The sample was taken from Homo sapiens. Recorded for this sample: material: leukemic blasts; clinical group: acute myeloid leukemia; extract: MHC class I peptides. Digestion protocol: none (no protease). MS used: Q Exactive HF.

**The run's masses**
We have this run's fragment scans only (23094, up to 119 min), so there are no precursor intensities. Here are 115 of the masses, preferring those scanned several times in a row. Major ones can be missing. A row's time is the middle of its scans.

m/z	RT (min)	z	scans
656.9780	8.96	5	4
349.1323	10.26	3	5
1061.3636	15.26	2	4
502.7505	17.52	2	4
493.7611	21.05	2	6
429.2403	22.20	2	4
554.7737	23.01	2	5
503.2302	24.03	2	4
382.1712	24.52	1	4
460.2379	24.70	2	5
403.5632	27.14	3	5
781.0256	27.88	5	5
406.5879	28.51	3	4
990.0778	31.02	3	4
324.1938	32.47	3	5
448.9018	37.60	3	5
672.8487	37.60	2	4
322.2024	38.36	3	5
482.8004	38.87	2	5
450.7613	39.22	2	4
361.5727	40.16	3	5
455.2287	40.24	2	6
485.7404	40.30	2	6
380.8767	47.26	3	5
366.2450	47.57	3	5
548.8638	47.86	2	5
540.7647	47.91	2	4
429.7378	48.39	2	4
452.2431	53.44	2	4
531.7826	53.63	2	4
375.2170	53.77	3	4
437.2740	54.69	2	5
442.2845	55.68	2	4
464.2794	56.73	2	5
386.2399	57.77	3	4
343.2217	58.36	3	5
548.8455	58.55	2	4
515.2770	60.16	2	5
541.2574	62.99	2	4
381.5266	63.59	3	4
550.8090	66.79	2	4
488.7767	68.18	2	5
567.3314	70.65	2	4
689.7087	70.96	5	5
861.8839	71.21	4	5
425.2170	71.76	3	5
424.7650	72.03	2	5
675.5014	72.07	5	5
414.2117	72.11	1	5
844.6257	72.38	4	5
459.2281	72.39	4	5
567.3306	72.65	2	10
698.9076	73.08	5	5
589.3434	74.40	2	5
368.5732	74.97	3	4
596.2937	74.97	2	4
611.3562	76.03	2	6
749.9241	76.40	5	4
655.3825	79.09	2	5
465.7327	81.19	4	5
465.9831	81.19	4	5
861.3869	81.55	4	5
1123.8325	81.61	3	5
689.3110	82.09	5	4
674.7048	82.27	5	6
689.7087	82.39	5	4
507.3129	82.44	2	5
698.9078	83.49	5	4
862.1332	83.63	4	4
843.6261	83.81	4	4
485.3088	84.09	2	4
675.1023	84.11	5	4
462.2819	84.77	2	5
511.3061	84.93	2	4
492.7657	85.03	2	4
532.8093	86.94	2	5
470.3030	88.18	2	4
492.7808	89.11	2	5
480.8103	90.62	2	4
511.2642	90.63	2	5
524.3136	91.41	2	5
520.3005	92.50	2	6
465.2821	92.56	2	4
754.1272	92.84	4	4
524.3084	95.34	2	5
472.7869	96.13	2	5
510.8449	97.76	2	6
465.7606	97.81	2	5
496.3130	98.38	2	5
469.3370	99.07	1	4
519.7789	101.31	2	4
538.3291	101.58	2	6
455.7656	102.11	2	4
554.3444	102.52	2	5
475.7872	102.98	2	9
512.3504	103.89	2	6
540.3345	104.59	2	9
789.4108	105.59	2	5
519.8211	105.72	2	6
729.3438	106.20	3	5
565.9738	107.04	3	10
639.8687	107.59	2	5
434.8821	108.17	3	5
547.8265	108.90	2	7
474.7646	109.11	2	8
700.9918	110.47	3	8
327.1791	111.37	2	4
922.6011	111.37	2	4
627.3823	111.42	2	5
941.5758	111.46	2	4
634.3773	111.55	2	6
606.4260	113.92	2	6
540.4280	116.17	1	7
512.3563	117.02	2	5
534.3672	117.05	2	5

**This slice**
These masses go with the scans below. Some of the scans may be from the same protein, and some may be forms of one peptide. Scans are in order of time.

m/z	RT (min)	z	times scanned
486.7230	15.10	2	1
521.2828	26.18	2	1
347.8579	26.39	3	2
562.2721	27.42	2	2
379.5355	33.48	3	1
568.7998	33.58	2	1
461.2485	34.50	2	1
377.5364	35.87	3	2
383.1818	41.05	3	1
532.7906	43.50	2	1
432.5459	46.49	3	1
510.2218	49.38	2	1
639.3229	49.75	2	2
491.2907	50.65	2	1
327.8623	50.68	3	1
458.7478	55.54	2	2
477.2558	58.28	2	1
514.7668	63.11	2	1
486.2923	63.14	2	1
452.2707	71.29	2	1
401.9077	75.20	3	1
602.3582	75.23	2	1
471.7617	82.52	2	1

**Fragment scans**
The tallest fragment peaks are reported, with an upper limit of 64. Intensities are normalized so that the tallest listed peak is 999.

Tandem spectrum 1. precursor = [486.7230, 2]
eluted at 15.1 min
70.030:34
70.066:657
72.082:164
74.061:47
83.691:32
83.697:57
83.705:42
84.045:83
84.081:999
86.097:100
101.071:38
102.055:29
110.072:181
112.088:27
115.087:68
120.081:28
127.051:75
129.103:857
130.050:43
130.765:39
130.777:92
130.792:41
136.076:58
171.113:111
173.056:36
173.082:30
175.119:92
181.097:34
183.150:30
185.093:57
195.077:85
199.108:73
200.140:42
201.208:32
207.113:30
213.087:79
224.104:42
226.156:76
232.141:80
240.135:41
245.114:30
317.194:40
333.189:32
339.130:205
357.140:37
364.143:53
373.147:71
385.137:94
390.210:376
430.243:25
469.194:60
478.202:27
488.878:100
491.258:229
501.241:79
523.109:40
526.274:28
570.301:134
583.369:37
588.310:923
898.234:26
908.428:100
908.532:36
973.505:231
Assignment: (pyro)-QTGDPTGTGR
Estimated probability: 99%
From: Peptidyl-prolyl cis-trans isomerase-like 4 (PPIL4, Q8WUA2) (or a close relative)
Labelled peaks:
588.31,y(6)
70.07,immonium P
390.21,y(4)
491.26,y(5)
570.30,y(6)-H2O
385.14,b(4)
175.12,y(1)
195.08,b(2)-H2O
84.05,a(1)
232.14,y(2)
213.09,b(2)
185.09,a(2)
74.06,immonium T
101.07,immonium Q
357.14,a(4)
333.19,y(3)
112.09,immonium R-NH3

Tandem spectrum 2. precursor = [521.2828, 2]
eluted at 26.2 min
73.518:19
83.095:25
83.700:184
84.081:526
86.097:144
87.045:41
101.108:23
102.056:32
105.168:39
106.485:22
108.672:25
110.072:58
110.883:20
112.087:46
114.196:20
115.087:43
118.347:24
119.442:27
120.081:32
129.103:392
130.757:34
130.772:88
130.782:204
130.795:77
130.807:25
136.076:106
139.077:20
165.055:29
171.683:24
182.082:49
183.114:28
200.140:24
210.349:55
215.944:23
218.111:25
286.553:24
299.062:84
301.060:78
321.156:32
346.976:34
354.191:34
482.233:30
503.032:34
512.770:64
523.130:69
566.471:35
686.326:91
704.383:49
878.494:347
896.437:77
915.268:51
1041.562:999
Assignment: KARNSFRY
Estimated probability: 90%
From: Large ribosomal subunit protein eL28 (RPL28, P46779)
Labelled peaks:
1041.56,precursor
84.08,immonium K-NH3
136.08,immonium Y
686.33,y(5)
896.44,y(7)-NH3
512.77,precursor-NH3^2+
704.38,b(6)
182.08,y(1)
112.09,immonium R-NH3
120.08,immonium F
321.16,y(2)-NH3
183.11,b(2)-NH3
200.14,b(2)
101.11,a(1)

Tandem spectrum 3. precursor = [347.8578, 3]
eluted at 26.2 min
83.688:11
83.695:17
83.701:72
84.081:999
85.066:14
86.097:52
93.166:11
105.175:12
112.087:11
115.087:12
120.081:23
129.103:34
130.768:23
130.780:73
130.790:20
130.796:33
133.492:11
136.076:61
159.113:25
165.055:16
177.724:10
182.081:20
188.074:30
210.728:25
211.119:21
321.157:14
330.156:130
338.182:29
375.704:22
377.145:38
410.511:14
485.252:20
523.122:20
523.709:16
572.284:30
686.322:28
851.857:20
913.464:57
Assignment: KARNSFRY
Estimated probability: 90%
From: Large ribosomal subunit protein eL28 (RPL28, P46779)
Labelled peaks:
84.08,immonium K-NH3
136.08,immonium Y
913.46,y(7)
572.28,y(4)
338.18,y(2)
686.32,y(5)
120.08,immonium F
182.08,y(1)
485.25,y(3)
321.16,y(2)-NH3
112.09,immonium R-NH3

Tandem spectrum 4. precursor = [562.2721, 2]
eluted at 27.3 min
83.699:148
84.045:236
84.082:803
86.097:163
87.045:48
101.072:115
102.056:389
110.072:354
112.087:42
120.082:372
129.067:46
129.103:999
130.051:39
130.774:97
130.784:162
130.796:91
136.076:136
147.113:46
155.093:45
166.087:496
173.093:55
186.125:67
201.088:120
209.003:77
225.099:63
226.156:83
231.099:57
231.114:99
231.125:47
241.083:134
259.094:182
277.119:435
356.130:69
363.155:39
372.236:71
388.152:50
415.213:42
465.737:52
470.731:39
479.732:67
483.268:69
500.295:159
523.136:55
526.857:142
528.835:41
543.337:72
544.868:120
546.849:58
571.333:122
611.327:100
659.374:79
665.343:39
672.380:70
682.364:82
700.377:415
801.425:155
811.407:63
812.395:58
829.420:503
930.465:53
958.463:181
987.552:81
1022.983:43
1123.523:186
Assignment: RSKQAEEEF
Estimated probability: 99%
From: Threonine--tRNA ligase 1, cytoplasmic (TARS1, P26639)
Labelled peaks:
84.08,immonium K-NH3
829.42,b(7)
166.09,y(1)
277.12,y(2)-H2O
700.38,b(6)
102.06,immonium E
120.08,immonium F
84.05,immonium E-H2O
958.46,b(8)
500.30,b(4)
801.43,a(7)
571.33,b(5)
101.07,immonium Q
682.36,b(6)-H2O
543.34,a(5)
372.24,b(3)
672.38,a(6)
483.27,b(4)-NH3
479.73,b(8)^2+
811.41,b(7)-H2O
812.40,b(7)-NH3
930.47,a(8)
112.09,immonium R-NH3
415.21,b(7)^2+
470.73,b(8)-H2O^2+

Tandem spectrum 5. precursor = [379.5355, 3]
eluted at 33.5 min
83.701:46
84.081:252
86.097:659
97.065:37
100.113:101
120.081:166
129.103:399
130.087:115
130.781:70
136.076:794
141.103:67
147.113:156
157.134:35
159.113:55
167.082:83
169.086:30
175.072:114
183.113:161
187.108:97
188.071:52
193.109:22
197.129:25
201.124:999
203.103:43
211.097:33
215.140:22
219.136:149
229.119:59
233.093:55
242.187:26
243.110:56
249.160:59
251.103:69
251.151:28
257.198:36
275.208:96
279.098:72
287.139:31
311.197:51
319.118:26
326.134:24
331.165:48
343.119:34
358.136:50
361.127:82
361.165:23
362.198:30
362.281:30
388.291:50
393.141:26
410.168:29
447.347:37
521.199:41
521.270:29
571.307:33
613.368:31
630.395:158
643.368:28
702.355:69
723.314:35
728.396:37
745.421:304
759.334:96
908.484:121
Assignment: DLYDNQIKK
Estimated probability: 99%
From: Protein phosphatase 1 regulatory subunit 7 (PPP1R7, Q15435)
Labelled peaks:
201.12,a(2)
136.08,immonium Y
86.10,immonium L/I
129.10,y(1)-H2O
745.42,y(6)
84.08,immonium K-NH3
630.40,y(5)
147.11,y(1)
908.48,y(7)
130.09,y(1)-NH3
275.21,y(2)
279.10,int YD
251.10,int YD-CO
229.12,b(2)
243.11,int NQ
358.14,int DNQ
388.29,y(3)
521.20,int YDNQ
728.40,y(6)-NH3
257.20,y(2)-H2O
613.37,y(5)-NH3
242.19,int IK
393.14,int YDN

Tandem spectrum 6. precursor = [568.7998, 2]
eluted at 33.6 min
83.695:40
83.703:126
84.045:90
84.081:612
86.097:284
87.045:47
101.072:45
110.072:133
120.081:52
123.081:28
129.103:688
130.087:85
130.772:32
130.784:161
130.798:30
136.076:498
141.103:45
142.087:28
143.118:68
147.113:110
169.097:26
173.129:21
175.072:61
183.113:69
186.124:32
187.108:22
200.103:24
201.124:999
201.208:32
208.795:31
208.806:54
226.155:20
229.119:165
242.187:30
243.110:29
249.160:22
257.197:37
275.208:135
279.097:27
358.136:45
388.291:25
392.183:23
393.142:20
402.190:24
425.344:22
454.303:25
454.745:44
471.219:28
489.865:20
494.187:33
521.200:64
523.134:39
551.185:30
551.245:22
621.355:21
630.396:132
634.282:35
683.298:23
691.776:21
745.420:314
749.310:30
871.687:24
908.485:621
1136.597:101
Same neutral mass as scan 5, in a different charge state and at about the same time. Recurring here: scan 5's b(2), y(1), y(2), y(3), y(5), y(6) and y(7).
Assignment: DLYDNQIKK
Estimated probability: 99%
From: Protein phosphatase 1 regulatory subunit 7 (PPP1R7, Q15435)
Labelled peaks:
201.12,a(2)
129.10,y(1)-H2O
908.49,y(7)
84.08,immonium K-NH3
136.08,immonium Y
745.42,y(6)
86.10,immonium L/I
229.12,b(2)
275.21,y(2)
630.40,y(5)
147.11,y(1)
1136.60,precursor
84.05,immonium Q-NH3
130.09,y(1)-NH3
521.20,int YDNQ
101.07,immonium Q
358.14,int DNQ
454.75,y(7)^2+
257.20,y(2)-H2O
749.31,b(6)
242.19,int IK
243.11,int NQ
471.22,int DNQI
279.10,int YD
388.29,y(3)
392.18,b(3)
393.14,int YDN

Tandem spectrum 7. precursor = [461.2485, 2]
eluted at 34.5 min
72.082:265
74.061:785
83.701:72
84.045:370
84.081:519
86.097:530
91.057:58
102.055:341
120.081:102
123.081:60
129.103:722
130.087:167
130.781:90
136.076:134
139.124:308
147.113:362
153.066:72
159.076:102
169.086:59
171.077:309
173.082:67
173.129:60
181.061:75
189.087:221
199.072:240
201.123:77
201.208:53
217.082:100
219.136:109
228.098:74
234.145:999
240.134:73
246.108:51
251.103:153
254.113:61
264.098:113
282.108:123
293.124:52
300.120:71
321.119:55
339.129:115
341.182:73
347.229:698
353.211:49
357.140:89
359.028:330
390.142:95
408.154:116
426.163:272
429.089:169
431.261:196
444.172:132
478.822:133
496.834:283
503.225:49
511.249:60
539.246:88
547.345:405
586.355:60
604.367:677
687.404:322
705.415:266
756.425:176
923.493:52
Assignment: ESTGSILSK
Estimated probability: 99%
From: Ciliogenesis and planar polarity effector 1 (CPLANE1, Q9H799)
Labelled peaks:
234.15,y(2)
74.06,immonium T
129.10,y(1)-H2O
347.23,y(3)
604.37,y(6)
86.10,immonium L/I
84.08,immonium K-NH3
547.35,y(5)
84.05,immonium E-H2O
147.11,y(1)
102.06,a(1)
687.40,y(7)-H2O
705.42,y(7)
199.07,b(2)-H2O
189.09,a(2)
130.09,y(1)-NH3
444.17,b(5)-H2O
159.08,int TG
217.08,b(2)
357.14,b(4)-H2O
201.12,int SI
228.10,int STG-H2O
300.12,b(3)-H2O
173.13,int SI-CO
586.36,y(6)-H2O
246.11,int STG
353.21,y(7)^2+

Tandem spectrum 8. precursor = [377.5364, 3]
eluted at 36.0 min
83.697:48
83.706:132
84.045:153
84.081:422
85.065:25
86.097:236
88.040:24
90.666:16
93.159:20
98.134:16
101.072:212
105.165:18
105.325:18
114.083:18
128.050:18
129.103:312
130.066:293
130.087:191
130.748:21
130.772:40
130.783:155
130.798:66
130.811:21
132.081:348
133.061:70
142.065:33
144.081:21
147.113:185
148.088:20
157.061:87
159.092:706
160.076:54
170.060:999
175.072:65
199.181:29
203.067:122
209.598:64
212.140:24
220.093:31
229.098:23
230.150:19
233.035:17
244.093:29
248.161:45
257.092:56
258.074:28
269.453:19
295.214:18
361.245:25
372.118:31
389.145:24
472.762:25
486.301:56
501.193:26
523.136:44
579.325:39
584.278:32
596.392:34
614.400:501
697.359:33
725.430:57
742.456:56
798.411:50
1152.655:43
Assignment: WSDQPRITK
Estimated probability: 99%
From: Lysine-specific demethylase 9 (RSBN1, Q5VWQ0)
Labelled peaks:
159.09,immonium W
614.40,y(5)
84.08,immonium K-NH3
129.10,y(1)-H2O
86.10,immonium L/I
101.07,immonium Q
130.09,y(1)-NH3
147.11,y(1)
84.05,immonium Q-NH3
725.43,y(6)-NH3
742.46,y(6)
248.16,y(2)
596.39,y(5)-H2O
472.76,y(8)^2+
361.25,y(3)
88.04,immonium D
389.15,b(3)
230.15,y(2)-H2O

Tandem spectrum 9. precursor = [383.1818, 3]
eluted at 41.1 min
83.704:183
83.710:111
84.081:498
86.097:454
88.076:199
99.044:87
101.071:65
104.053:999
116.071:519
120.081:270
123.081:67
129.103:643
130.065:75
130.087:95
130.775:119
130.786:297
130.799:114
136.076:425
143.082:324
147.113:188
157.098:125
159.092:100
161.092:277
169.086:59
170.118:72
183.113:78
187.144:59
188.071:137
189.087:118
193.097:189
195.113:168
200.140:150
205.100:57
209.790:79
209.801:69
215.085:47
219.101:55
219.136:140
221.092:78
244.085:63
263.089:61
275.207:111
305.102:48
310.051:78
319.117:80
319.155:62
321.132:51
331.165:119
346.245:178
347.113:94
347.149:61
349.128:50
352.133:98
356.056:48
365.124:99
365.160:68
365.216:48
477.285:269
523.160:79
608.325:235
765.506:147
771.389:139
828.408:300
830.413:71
Assignment: STMGYMMAKK
Estimated probability: 99%
From: Heat shock protein HSP 90-beta (HSP90AB1, P08238) (or a close relative)
Labelled peaks:
104.05,immonium M
129.10,y(1)-H2O
84.08,immonium K-NH3
136.08,immonium Y
828.41,y(7)
161.09,a(2)
477.29,y(4)
608.33,y(5)
147.11,y(1)
346.25,y(3)
771.39,y(6)
189.09,b(2)
275.21,y(2)
352.13,int MGY
130.09,y(1)-NH3

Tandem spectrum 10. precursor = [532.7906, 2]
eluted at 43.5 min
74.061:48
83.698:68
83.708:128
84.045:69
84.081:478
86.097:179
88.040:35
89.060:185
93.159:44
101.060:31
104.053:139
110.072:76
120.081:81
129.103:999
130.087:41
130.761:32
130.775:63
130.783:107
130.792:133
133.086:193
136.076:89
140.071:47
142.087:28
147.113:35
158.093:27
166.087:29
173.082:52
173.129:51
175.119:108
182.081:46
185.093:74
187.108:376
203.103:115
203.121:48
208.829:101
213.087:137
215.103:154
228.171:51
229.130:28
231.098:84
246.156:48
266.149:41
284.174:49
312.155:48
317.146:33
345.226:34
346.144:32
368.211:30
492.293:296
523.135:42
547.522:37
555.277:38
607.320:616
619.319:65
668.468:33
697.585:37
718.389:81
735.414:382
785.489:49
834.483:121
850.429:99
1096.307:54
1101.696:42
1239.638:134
Assignment: ETVKDFVAR
Estimated probability: 99%
From: Diacylglycerol kinase delta (DGKD, Q16760)
Labelled peaks:
607.32,y(5)
84.08,immonium K-NH3
735.41,y(6)
492.29,y(4)
213.09,b(2)-H2O
834.48,y(7)
203.10,a(2)
175.12,y(1)
231.10,b(2)
718.39,y(6)-NH3
120.08,immonium F
84.05,immonium E-H2O
246.16,y(2)
312.16,b(3)-H2O
74.06,immonium T
555.28,b(5)-H2O
88.04,immonium D
345.23,y(3)
368.21,y(6)^2+
229.13,y(2)-NH3
158.09,y(1)-NH3

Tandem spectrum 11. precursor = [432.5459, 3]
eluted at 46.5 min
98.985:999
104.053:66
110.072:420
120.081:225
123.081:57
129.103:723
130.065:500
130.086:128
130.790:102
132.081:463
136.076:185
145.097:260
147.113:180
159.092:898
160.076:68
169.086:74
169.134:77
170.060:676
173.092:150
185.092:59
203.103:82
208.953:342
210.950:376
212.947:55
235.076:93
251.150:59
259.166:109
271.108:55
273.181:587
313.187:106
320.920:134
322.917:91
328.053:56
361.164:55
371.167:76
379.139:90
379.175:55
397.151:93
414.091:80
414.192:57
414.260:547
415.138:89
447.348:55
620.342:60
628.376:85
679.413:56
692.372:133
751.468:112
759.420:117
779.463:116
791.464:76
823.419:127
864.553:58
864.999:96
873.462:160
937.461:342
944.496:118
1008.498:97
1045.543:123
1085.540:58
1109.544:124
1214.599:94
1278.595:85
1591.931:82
Assignment: WTANMERIM(ox)K
Estimated probability: 95%
From: Heat shock protein HSP 90-beta (HSP90AB1, P08238) (or a close relative)
Labelled peaks:
159.09,immonium W
129.10,y(1)-H2O
937.46,y(7)
147.11,y(1)
873.46,y(7)-CH4SO
692.37,y(5)
130.09,y(1)-NH3
823.42,y(6)
1109.54,y(9)
1045.54,y(9)-CH4SO
944.50,y(8)-CH4SO
759.42,y(6)-CH4SO
1008.50,y(8)
628.38,y(5)-CH4SO
104.05,immonium M

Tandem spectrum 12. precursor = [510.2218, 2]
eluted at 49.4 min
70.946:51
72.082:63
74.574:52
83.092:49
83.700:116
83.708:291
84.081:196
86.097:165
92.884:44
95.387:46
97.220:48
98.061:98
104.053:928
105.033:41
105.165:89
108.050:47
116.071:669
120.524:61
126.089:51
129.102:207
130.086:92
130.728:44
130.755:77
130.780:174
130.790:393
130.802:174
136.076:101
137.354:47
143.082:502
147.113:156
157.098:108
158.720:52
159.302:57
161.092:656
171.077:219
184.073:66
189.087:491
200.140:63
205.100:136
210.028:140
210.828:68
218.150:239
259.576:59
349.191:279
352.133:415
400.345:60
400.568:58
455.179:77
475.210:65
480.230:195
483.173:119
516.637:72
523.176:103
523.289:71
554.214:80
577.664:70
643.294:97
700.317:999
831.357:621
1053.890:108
Relative to scan 9, this peptide measures about 128.09 Da lighter. Shared peaks include that scan's b(2) and y(1). Moved by the same mass: scan 9's y(3) to 218.15 (y(2) here), y(4) to 349.19 (y(3) here), y(5) to 480.23 (y(4) here), y(6) to 643.29 (y(5) here), y(7) to 700.32 (y(6) here).
Assignment: STMGYMMAK
Estimated probability: 99%
From: Heat shock protein HSP 90-beta (HSP90AB1, P08238) (or a close relative)
Labelled peaks:
700.32,y(6)
104.05,immonium M
161.09,a(2)
831.36,y(7)
189.09,b(2)
352.13,int MGY
349.19,y(3)
218.15,y(2)
171.08,b(2)-H2O
129.10,y(1)-H2O
84.08,immonium K-NH3
480.23,y(4)
147.11,y(1)
483.17,int MGYM
136.08,immonium Y
643.29,y(5)
130.09,y(1)-NH3
200.14,y(2)-H2O

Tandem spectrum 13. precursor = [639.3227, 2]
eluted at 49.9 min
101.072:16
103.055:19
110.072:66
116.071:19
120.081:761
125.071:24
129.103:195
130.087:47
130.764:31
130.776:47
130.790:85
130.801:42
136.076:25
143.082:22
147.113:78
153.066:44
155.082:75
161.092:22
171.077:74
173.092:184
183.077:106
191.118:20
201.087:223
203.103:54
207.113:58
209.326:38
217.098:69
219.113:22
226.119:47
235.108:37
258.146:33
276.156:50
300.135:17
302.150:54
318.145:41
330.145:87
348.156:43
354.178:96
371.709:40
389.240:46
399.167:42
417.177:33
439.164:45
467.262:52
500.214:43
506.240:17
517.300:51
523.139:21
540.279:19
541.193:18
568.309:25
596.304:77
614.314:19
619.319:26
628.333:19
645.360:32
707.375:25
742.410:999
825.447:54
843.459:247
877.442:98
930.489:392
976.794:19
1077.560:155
Assignment: EAFSTPQQLEK
Estimated probability: 99%
From: Peroxisomal biogenesis factor 3 (PEX3, P56589)
Labelled peaks:
742.41,y(6)
120.08,immonium F
930.49,y(8)
843.46,y(7)
201.09,b(2)
129.10,y(1)-H2O
173.09,a(2)
1077.56,y(9)
183.08,b(2)-H2O
354.18,int PQQ
330.15,b(3)-H2O
147.11,y(1)
596.30,int PQQLE
217.10,int FS-H2O
207.11,int FS-CO
825.45,y(7)-H2O
467.26,int PQQL
517.30,y(4)
276.16,y(2)
130.09,y(1)-NH3
226.12,int PQ
389.24,y(3)
348.16,b(3)
371.71,y(6)^2+
235.11,int FS
258.15,y(2)-H2O
417.18,b(4)-H2O
645.36,y(5)
219.11,int AF
191.12,int AF-CO
628.33,y(5)-NH3
101.07,immonium Q

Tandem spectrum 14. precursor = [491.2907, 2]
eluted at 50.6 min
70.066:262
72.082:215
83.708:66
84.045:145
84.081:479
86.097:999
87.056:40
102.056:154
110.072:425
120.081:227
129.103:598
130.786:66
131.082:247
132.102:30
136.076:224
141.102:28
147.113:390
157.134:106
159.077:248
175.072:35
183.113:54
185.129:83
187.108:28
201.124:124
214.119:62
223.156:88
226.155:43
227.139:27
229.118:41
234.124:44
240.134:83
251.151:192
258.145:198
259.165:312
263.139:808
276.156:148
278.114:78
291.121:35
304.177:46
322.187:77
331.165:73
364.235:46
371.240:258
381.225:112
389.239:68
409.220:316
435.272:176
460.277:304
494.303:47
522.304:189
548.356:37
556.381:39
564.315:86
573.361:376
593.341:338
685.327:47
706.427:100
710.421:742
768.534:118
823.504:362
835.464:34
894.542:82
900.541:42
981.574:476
Assignment: SALHIAIEK
Estimated probability: 99%
From: Transient receptor potential cation channel subfamily V member 2 (TRPV2, Q9Y5S1)
Labelled peaks:
86.10,immonium L/I
710.42,y(6)
129.10,y(1)-H2O
84.08,immonium K-NH3
981.57,precursor
110.07,immonium H
147.11,y(1)
573.36,y(5)
823.50,y(7)
593.34,b(6)
409.22,b(4)
460.28,y(4)
159.08,b(2)
131.08,a(2)
258.15,y(2)-H2O
251.15,int LH
522.30,b(5)
435.27,int ALHI
102.06,immonium E
276.16,y(2)
84.05,immonium E-H2O
381.23,a(4)
157.13,int AL-CO
706.43,b(7)
223.16,int LH-CO
185.13,int AL
894.54,y(8)
322.19,int ALH
389.24,y(3)
364.24,int LHI
835.46,b(8)

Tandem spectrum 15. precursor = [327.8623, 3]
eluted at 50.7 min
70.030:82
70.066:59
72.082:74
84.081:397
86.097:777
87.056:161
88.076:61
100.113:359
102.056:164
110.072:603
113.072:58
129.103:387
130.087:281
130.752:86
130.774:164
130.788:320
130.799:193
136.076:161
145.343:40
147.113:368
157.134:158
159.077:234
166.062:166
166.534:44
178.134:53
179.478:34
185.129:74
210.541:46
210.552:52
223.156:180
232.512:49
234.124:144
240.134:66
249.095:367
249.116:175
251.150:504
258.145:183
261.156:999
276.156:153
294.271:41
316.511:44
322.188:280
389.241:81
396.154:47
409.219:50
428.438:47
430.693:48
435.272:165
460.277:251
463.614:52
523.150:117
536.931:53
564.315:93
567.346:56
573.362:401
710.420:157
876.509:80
Same neutral mass as scan 14, in a different charge state and at about the same time. Recurring here: scan 14's b(2), b(4), y(1), y(2), y(3), y(4), y(5) and y(6).
Assignment: SALHIAIEK
Estimated probability: 99%
From: Transient receptor potential cation channel subfamily V member 2 (TRPV2, Q9Y5S1)
Labelled peaks:
86.10,immonium L/I
110.07,immonium H
573.36,y(5)
84.08,immonium K-NH3
129.10,y(1)-H2O
147.11,y(1)
130.09,y(1)-NH3
322.19,precursor-NH3^3+
460.28,y(4)
159.08,b(2)
258.15,y(2)-H2O
435.27,int ALHI
102.06,immonium E
710.42,y(6)
276.16,y(2)
389.24,y(3)
409.22,b(4)

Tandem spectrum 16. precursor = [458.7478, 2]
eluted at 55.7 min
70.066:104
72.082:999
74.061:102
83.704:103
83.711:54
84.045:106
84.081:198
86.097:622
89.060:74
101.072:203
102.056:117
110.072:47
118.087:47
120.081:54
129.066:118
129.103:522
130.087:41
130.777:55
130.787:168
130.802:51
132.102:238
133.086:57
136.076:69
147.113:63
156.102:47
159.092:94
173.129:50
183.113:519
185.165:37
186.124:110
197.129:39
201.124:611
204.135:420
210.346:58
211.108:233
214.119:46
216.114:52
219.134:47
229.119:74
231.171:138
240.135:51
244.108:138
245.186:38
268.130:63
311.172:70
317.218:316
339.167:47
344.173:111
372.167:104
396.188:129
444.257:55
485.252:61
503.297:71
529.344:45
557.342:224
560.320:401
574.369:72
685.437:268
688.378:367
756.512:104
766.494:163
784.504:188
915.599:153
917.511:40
Assignment: EVGAGWIGK
Estimated probability: 99%
From: Peroxisomal multifunctional enzyme type 2 (HSD17B4, P51659)
Labelled peaks:
72.08,immonium V
86.10,immonium L/I
201.12,a(2)
129.10,y(1)-H2O
204.14,y(2)
560.32,y(5)
688.38,y(7)
317.22,y(3)
211.11,b(2)-H2O
101.07,int GA-CO
84.08,immonium K-NH3
244.11,int GW
396.19,b(5)-H2O
129.07,int GA
102.06,a(1)
186.12,y(2)-H2O
84.05,immonium E-H2O
372.17,int GAGW
159.09,immonium W
229.12,b(2)
503.30,y(4)
147.11,y(1)
268.13,b(3)-H2O
216.11,int GW-CO
339.17,b(4)-H2O
130.09,y(1)-NH3

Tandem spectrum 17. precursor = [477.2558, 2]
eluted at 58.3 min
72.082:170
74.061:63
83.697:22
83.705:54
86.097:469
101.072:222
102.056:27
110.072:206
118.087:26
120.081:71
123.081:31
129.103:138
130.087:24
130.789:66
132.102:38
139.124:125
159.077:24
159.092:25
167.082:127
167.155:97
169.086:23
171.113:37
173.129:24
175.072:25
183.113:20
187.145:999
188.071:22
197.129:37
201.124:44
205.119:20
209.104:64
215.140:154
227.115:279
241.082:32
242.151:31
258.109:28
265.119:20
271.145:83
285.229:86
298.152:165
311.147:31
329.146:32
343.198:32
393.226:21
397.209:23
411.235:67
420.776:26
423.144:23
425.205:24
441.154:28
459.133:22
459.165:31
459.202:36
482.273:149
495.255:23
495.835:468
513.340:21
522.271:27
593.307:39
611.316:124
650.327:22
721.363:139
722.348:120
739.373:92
Assignment: TLQEALAHA
Estimated probability: 99%
From: Nuclear mitotic apparatus protein 1 (NUMA1, Q14980)
Labelled peaks:
187.15,a(2)
86.10,immonium L/I
227.12,y(2)
101.07,immonium Q
110.07,immonium H
298.15,y(3)
215.14,b(2)
482.27,y(5)
721.36,y(7)-H2O
611.32,y(6)
722.35,y(7)-NH3
739.37,y(7)
411.24,y(4)
209.10,y(2)-H2O
74.06,a(1)
593.31,y(6)-H2O
197.13,b(2)-H2O
329.15,int QEA
343.20,b(3)
242.15,int LQ
258.11,int QE
102.06,immonium E
393.23,y(4)-H2O

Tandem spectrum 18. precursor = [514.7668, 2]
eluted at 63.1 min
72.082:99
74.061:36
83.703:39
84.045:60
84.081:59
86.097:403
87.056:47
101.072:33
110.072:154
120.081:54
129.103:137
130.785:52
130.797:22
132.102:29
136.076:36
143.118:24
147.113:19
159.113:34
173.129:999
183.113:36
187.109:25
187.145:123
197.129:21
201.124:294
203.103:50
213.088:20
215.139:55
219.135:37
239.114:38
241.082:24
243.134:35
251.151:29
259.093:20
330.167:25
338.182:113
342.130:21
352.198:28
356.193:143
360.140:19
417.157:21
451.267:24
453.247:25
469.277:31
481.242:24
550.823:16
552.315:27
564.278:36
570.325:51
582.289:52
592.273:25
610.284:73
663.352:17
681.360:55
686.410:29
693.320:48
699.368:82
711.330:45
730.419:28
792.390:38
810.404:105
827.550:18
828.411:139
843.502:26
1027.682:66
Assignment: SLEETLHTV
Estimated probability: 99%
From: Caveolae-associated protein 2 (CAVIN2, O95810)
Labelled peaks:
173.13,a(2)
86.10,immonium L/I
201.12,b(2)
110.07,immonium H
356.19,y(3)
828.41,y(7)
187.15,int TL-CO
338.18,y(3)-H2O
810.40,b(7)
72.08,immonium V
699.37,y(6)
84.05,immonium E-H2O
215.14,int TL
681.36,y(6)-H2O
570.33,y(5)
792.39,b(7)-H2O
239.11,int HT
219.14,y(2)
74.06,immonium T
183.11,b(2)-H2O
243.13,int LE
469.28,y(4)
251.15,int LH
352.20,int TLH
552.32,y(5)-H2O
330.17,b(3)
453.25,int TLHT
481.24,int ETLH
241.08,int EE-H2O
451.27,y(4)-H2O
197.13,int TL-H2O
342.13,int EET-H2O
259.09,int EE
360.14,int EET

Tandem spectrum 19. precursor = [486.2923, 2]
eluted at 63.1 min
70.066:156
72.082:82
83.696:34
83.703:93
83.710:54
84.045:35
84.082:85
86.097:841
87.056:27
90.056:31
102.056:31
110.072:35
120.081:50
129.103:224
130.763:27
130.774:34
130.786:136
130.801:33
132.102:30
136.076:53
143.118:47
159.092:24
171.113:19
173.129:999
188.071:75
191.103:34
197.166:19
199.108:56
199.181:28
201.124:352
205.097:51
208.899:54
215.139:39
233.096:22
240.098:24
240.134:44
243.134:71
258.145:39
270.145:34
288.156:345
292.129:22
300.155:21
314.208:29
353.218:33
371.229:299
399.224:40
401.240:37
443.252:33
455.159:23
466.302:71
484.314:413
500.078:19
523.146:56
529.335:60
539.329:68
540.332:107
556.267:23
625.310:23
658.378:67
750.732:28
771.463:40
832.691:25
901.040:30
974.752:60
Assignment: SLIEKIPTA
Estimated probability: 99%
From: RNA-binding protein 25 (RBM25, P49756)
Labelled peaks:
173.13,a(2)
86.10,immonium L/I
484.31,int LIEK
201.12,b(2)
288.16,y(3)
371.23,int IEK
70.07,immonium P
84.08,immonium K-NH3
243.13,int IE
658.38,y(6)
529.34,y(5)
199.11,int PT
240.13,int EK-H2O
771.46,y(7)
215.14,int IE-CO
258.15,int EK
401.24,y(4)
84.05,immonium E-H2O
270.15,y(3)-H2O
191.10,y(2)
353.22,int IEK-H2O
443.25,b(4)
90.06,y(1)
102.06,immonium E
314.21,b(3)
171.11,int PT-CO

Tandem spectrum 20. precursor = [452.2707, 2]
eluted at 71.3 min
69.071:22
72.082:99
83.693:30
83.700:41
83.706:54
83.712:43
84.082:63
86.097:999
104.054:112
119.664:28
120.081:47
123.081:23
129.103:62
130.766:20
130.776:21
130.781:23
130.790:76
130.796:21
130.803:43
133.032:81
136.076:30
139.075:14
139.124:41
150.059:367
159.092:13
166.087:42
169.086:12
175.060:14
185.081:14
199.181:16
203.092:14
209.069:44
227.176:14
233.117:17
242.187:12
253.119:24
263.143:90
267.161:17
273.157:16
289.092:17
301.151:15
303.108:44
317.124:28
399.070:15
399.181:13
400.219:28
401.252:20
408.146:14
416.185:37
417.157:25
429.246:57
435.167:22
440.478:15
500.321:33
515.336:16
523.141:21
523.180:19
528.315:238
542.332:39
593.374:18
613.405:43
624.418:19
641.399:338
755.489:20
Assignment: KGSGVVIIM
Estimated probability: 85%
From: Peroxisomal multifunctional enzyme type 2 (HSD17B4, P51659)
Labelled peaks:
86.10,immonium L/I
150.06,y(1)
641.40,b(7)
528.32,b(6)
104.05,immonium M
72.08,immonium V
263.14,y(2)
84.08,immonium K-NH3
429.25,b(5)
613.41,a(7)
500.32,a(6)
401.25,a(5)
273.16,b(3)
199.18,int II-CO
301.15,int GSGV
227.18,int II

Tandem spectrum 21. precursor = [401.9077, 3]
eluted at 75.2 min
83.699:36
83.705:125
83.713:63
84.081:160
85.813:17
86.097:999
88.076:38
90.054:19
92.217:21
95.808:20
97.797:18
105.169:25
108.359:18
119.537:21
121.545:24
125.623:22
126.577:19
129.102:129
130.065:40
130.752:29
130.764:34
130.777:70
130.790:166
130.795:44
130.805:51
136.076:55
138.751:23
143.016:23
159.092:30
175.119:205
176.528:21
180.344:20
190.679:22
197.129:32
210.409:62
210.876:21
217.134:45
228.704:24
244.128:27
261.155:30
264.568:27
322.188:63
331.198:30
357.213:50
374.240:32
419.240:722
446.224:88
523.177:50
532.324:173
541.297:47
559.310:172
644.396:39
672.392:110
Assignment: TTKDIILPFR
Estimated probability: 99%
From: AP-2 complex subunit mu (AP2M1, Q96CW1)
Labelled peaks:
86.10,immonium L/I
419.24,y(3)
175.12,y(1)
532.32,y(4)
559.31,b(5)
84.08,immonium K-NH3
672.39,b(6)
446.22,b(4)
322.19,y(2)
357.21,int KDI
541.30,b(5)-H2O
644.40,a(6)
331.20,b(3)
244.13,int KD

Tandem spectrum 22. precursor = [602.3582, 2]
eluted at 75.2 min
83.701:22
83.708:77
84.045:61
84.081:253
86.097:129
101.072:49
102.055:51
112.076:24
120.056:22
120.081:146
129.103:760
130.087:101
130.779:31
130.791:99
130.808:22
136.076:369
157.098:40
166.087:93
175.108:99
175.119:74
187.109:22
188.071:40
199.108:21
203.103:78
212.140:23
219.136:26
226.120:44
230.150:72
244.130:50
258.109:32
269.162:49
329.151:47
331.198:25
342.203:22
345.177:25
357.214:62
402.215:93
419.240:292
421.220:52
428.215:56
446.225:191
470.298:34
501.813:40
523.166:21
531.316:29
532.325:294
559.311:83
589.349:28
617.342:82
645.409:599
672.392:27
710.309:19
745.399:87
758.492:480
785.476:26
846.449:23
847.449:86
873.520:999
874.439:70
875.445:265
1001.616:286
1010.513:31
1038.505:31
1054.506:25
Same neutral mass as scan 21, at another charge and at about the same time. Shared peaks include scan 21's b(3), b(4), b(5), b(6), y(1), y(3) and y(4).
Assignment: TTKDIILPFR
Estimated probability: 99%
From: AP-2 complex subunit mu (AP2M1, Q96CW1)
Labelled peaks:
873.52,y(7)
645.41,y(5)
758.49,y(6)
532.33,y(4)
419.24,y(3)
1001.62,y(8)
84.08,immonium K-NH3
446.23,b(4)
120.08,immonium F
86.10,immonium L/I
175.11,a(2)
402.22,y(3)-NH3
559.31,b(5)
203.10,b(2)
175.12,y(1)
230.15,int TK
357.21,int KDI
428.22,b(4)-H2O
244.13,int KD
470.30,int KDII
531.32,a(5)
672.39,b(6)
785.48,b(7)
331.20,b(3)
345.18,int TKD
212.14,int TK-H2O
342.20,int DII

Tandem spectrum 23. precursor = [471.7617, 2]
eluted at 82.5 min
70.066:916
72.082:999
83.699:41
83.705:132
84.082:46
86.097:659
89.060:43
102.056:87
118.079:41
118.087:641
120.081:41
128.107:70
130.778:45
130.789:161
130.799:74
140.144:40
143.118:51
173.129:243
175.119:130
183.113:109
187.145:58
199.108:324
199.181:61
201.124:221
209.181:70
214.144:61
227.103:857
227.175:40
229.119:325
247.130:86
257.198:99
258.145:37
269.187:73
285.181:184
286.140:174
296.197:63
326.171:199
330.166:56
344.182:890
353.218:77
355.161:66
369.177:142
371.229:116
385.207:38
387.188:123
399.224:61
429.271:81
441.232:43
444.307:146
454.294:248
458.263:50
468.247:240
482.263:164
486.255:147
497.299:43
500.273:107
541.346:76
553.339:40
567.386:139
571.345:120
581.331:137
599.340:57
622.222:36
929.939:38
Assignment: VTLDGIPEV
Estimated probability: 55%
Runners-up: EKELVPEV [15%]; TVGDLLPEV [15%]
The evidence is split between these peptides.
Labelled peaks (top candidate):
72.08,immonium V
70.07,immonium P
344.18,y(3)
227.10,int PE
86.10,immonium L/I
118.09,y(1)
229.12,y(2)-H2O
199.11,int PE-CO
173.13,a(2)
468.25,b(5)-H2O
201.12,b(2)
326.17,y(3)-H2O
286.14,int LDG
486.26,b(5)
581.33,b(6)-H2O
387.19,int TLDG
571.35,a(6)
183.11,b(2)-H2O
102.06,immonium E
247.13,y(2)
296.20,b(3)-H2O
399.22,int LDGI
599.34,b(6)
330.17,int TLD
458.26,a(5)

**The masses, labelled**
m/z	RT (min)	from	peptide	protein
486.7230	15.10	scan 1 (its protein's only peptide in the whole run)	(pyro)-QTGDPTGTGR	PPIL4 (or a close relative) (rests on one peptide)
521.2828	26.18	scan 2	KARNSFRY	RPL28
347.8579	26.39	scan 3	KARNSFRY	RPL28
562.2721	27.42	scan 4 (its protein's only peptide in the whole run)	RSKQAEEEF	TARS1 (rests on one peptide)
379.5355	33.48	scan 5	DLYDNQIKK	PPP1R7
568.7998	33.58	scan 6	DLYDNQIKK	PPP1R7
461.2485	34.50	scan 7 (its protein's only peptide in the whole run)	ESTGSILSK	CPLANE1 (rests on one peptide)
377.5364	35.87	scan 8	WSDQPRITK	RSBN1
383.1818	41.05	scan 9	STMGYMMAKK	HSP90AB1 (or a close relative)
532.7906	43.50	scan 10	ETVKDFVAR	DGKD
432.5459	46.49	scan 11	WTANMERIM(ox)K	HSP90AB1 (or a close relative)
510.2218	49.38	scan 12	STMGYMMAK	HSP90AB1 (or a close relative)
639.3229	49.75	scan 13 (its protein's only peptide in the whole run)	EAFSTPQQLEK	PEX3 (rests on one peptide)
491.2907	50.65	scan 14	SALHIAIEK	TRPV2
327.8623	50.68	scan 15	SALHIAIEK	TRPV2
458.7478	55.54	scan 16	EVGAGWIGK	HSD17B4
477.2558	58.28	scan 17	TLQEALAHA	NUMA1
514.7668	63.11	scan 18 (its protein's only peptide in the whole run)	SLEETLHTV	CAVIN2 (rests on one peptide)
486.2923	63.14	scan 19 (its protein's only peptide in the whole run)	SLIEKIPTA	RBM25 (rests on one peptide)
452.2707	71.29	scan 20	KGSGVVIIM	HSD17B4
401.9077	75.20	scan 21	TTKDIILPFR	AP2M1
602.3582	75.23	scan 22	TTKDIILPFR	AP2M1
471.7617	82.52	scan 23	VTLDGIPEV (uncertain)	-

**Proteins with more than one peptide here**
- Scans 9, 11 and 12: 3 peptides of Heat shock protein HSP 90-beta (HSP90AB1, P08238). These scans cover residues 598-607 and 615-624 of its 724 residues. Each could also come from a close relative.
- Scans 16 and 20: 2 peptides of Peroxisomal multifunctional enzyme type 2 (HSD17B4, P51659). These scans cover residues 238-246 and 435-443 of its 736 residues.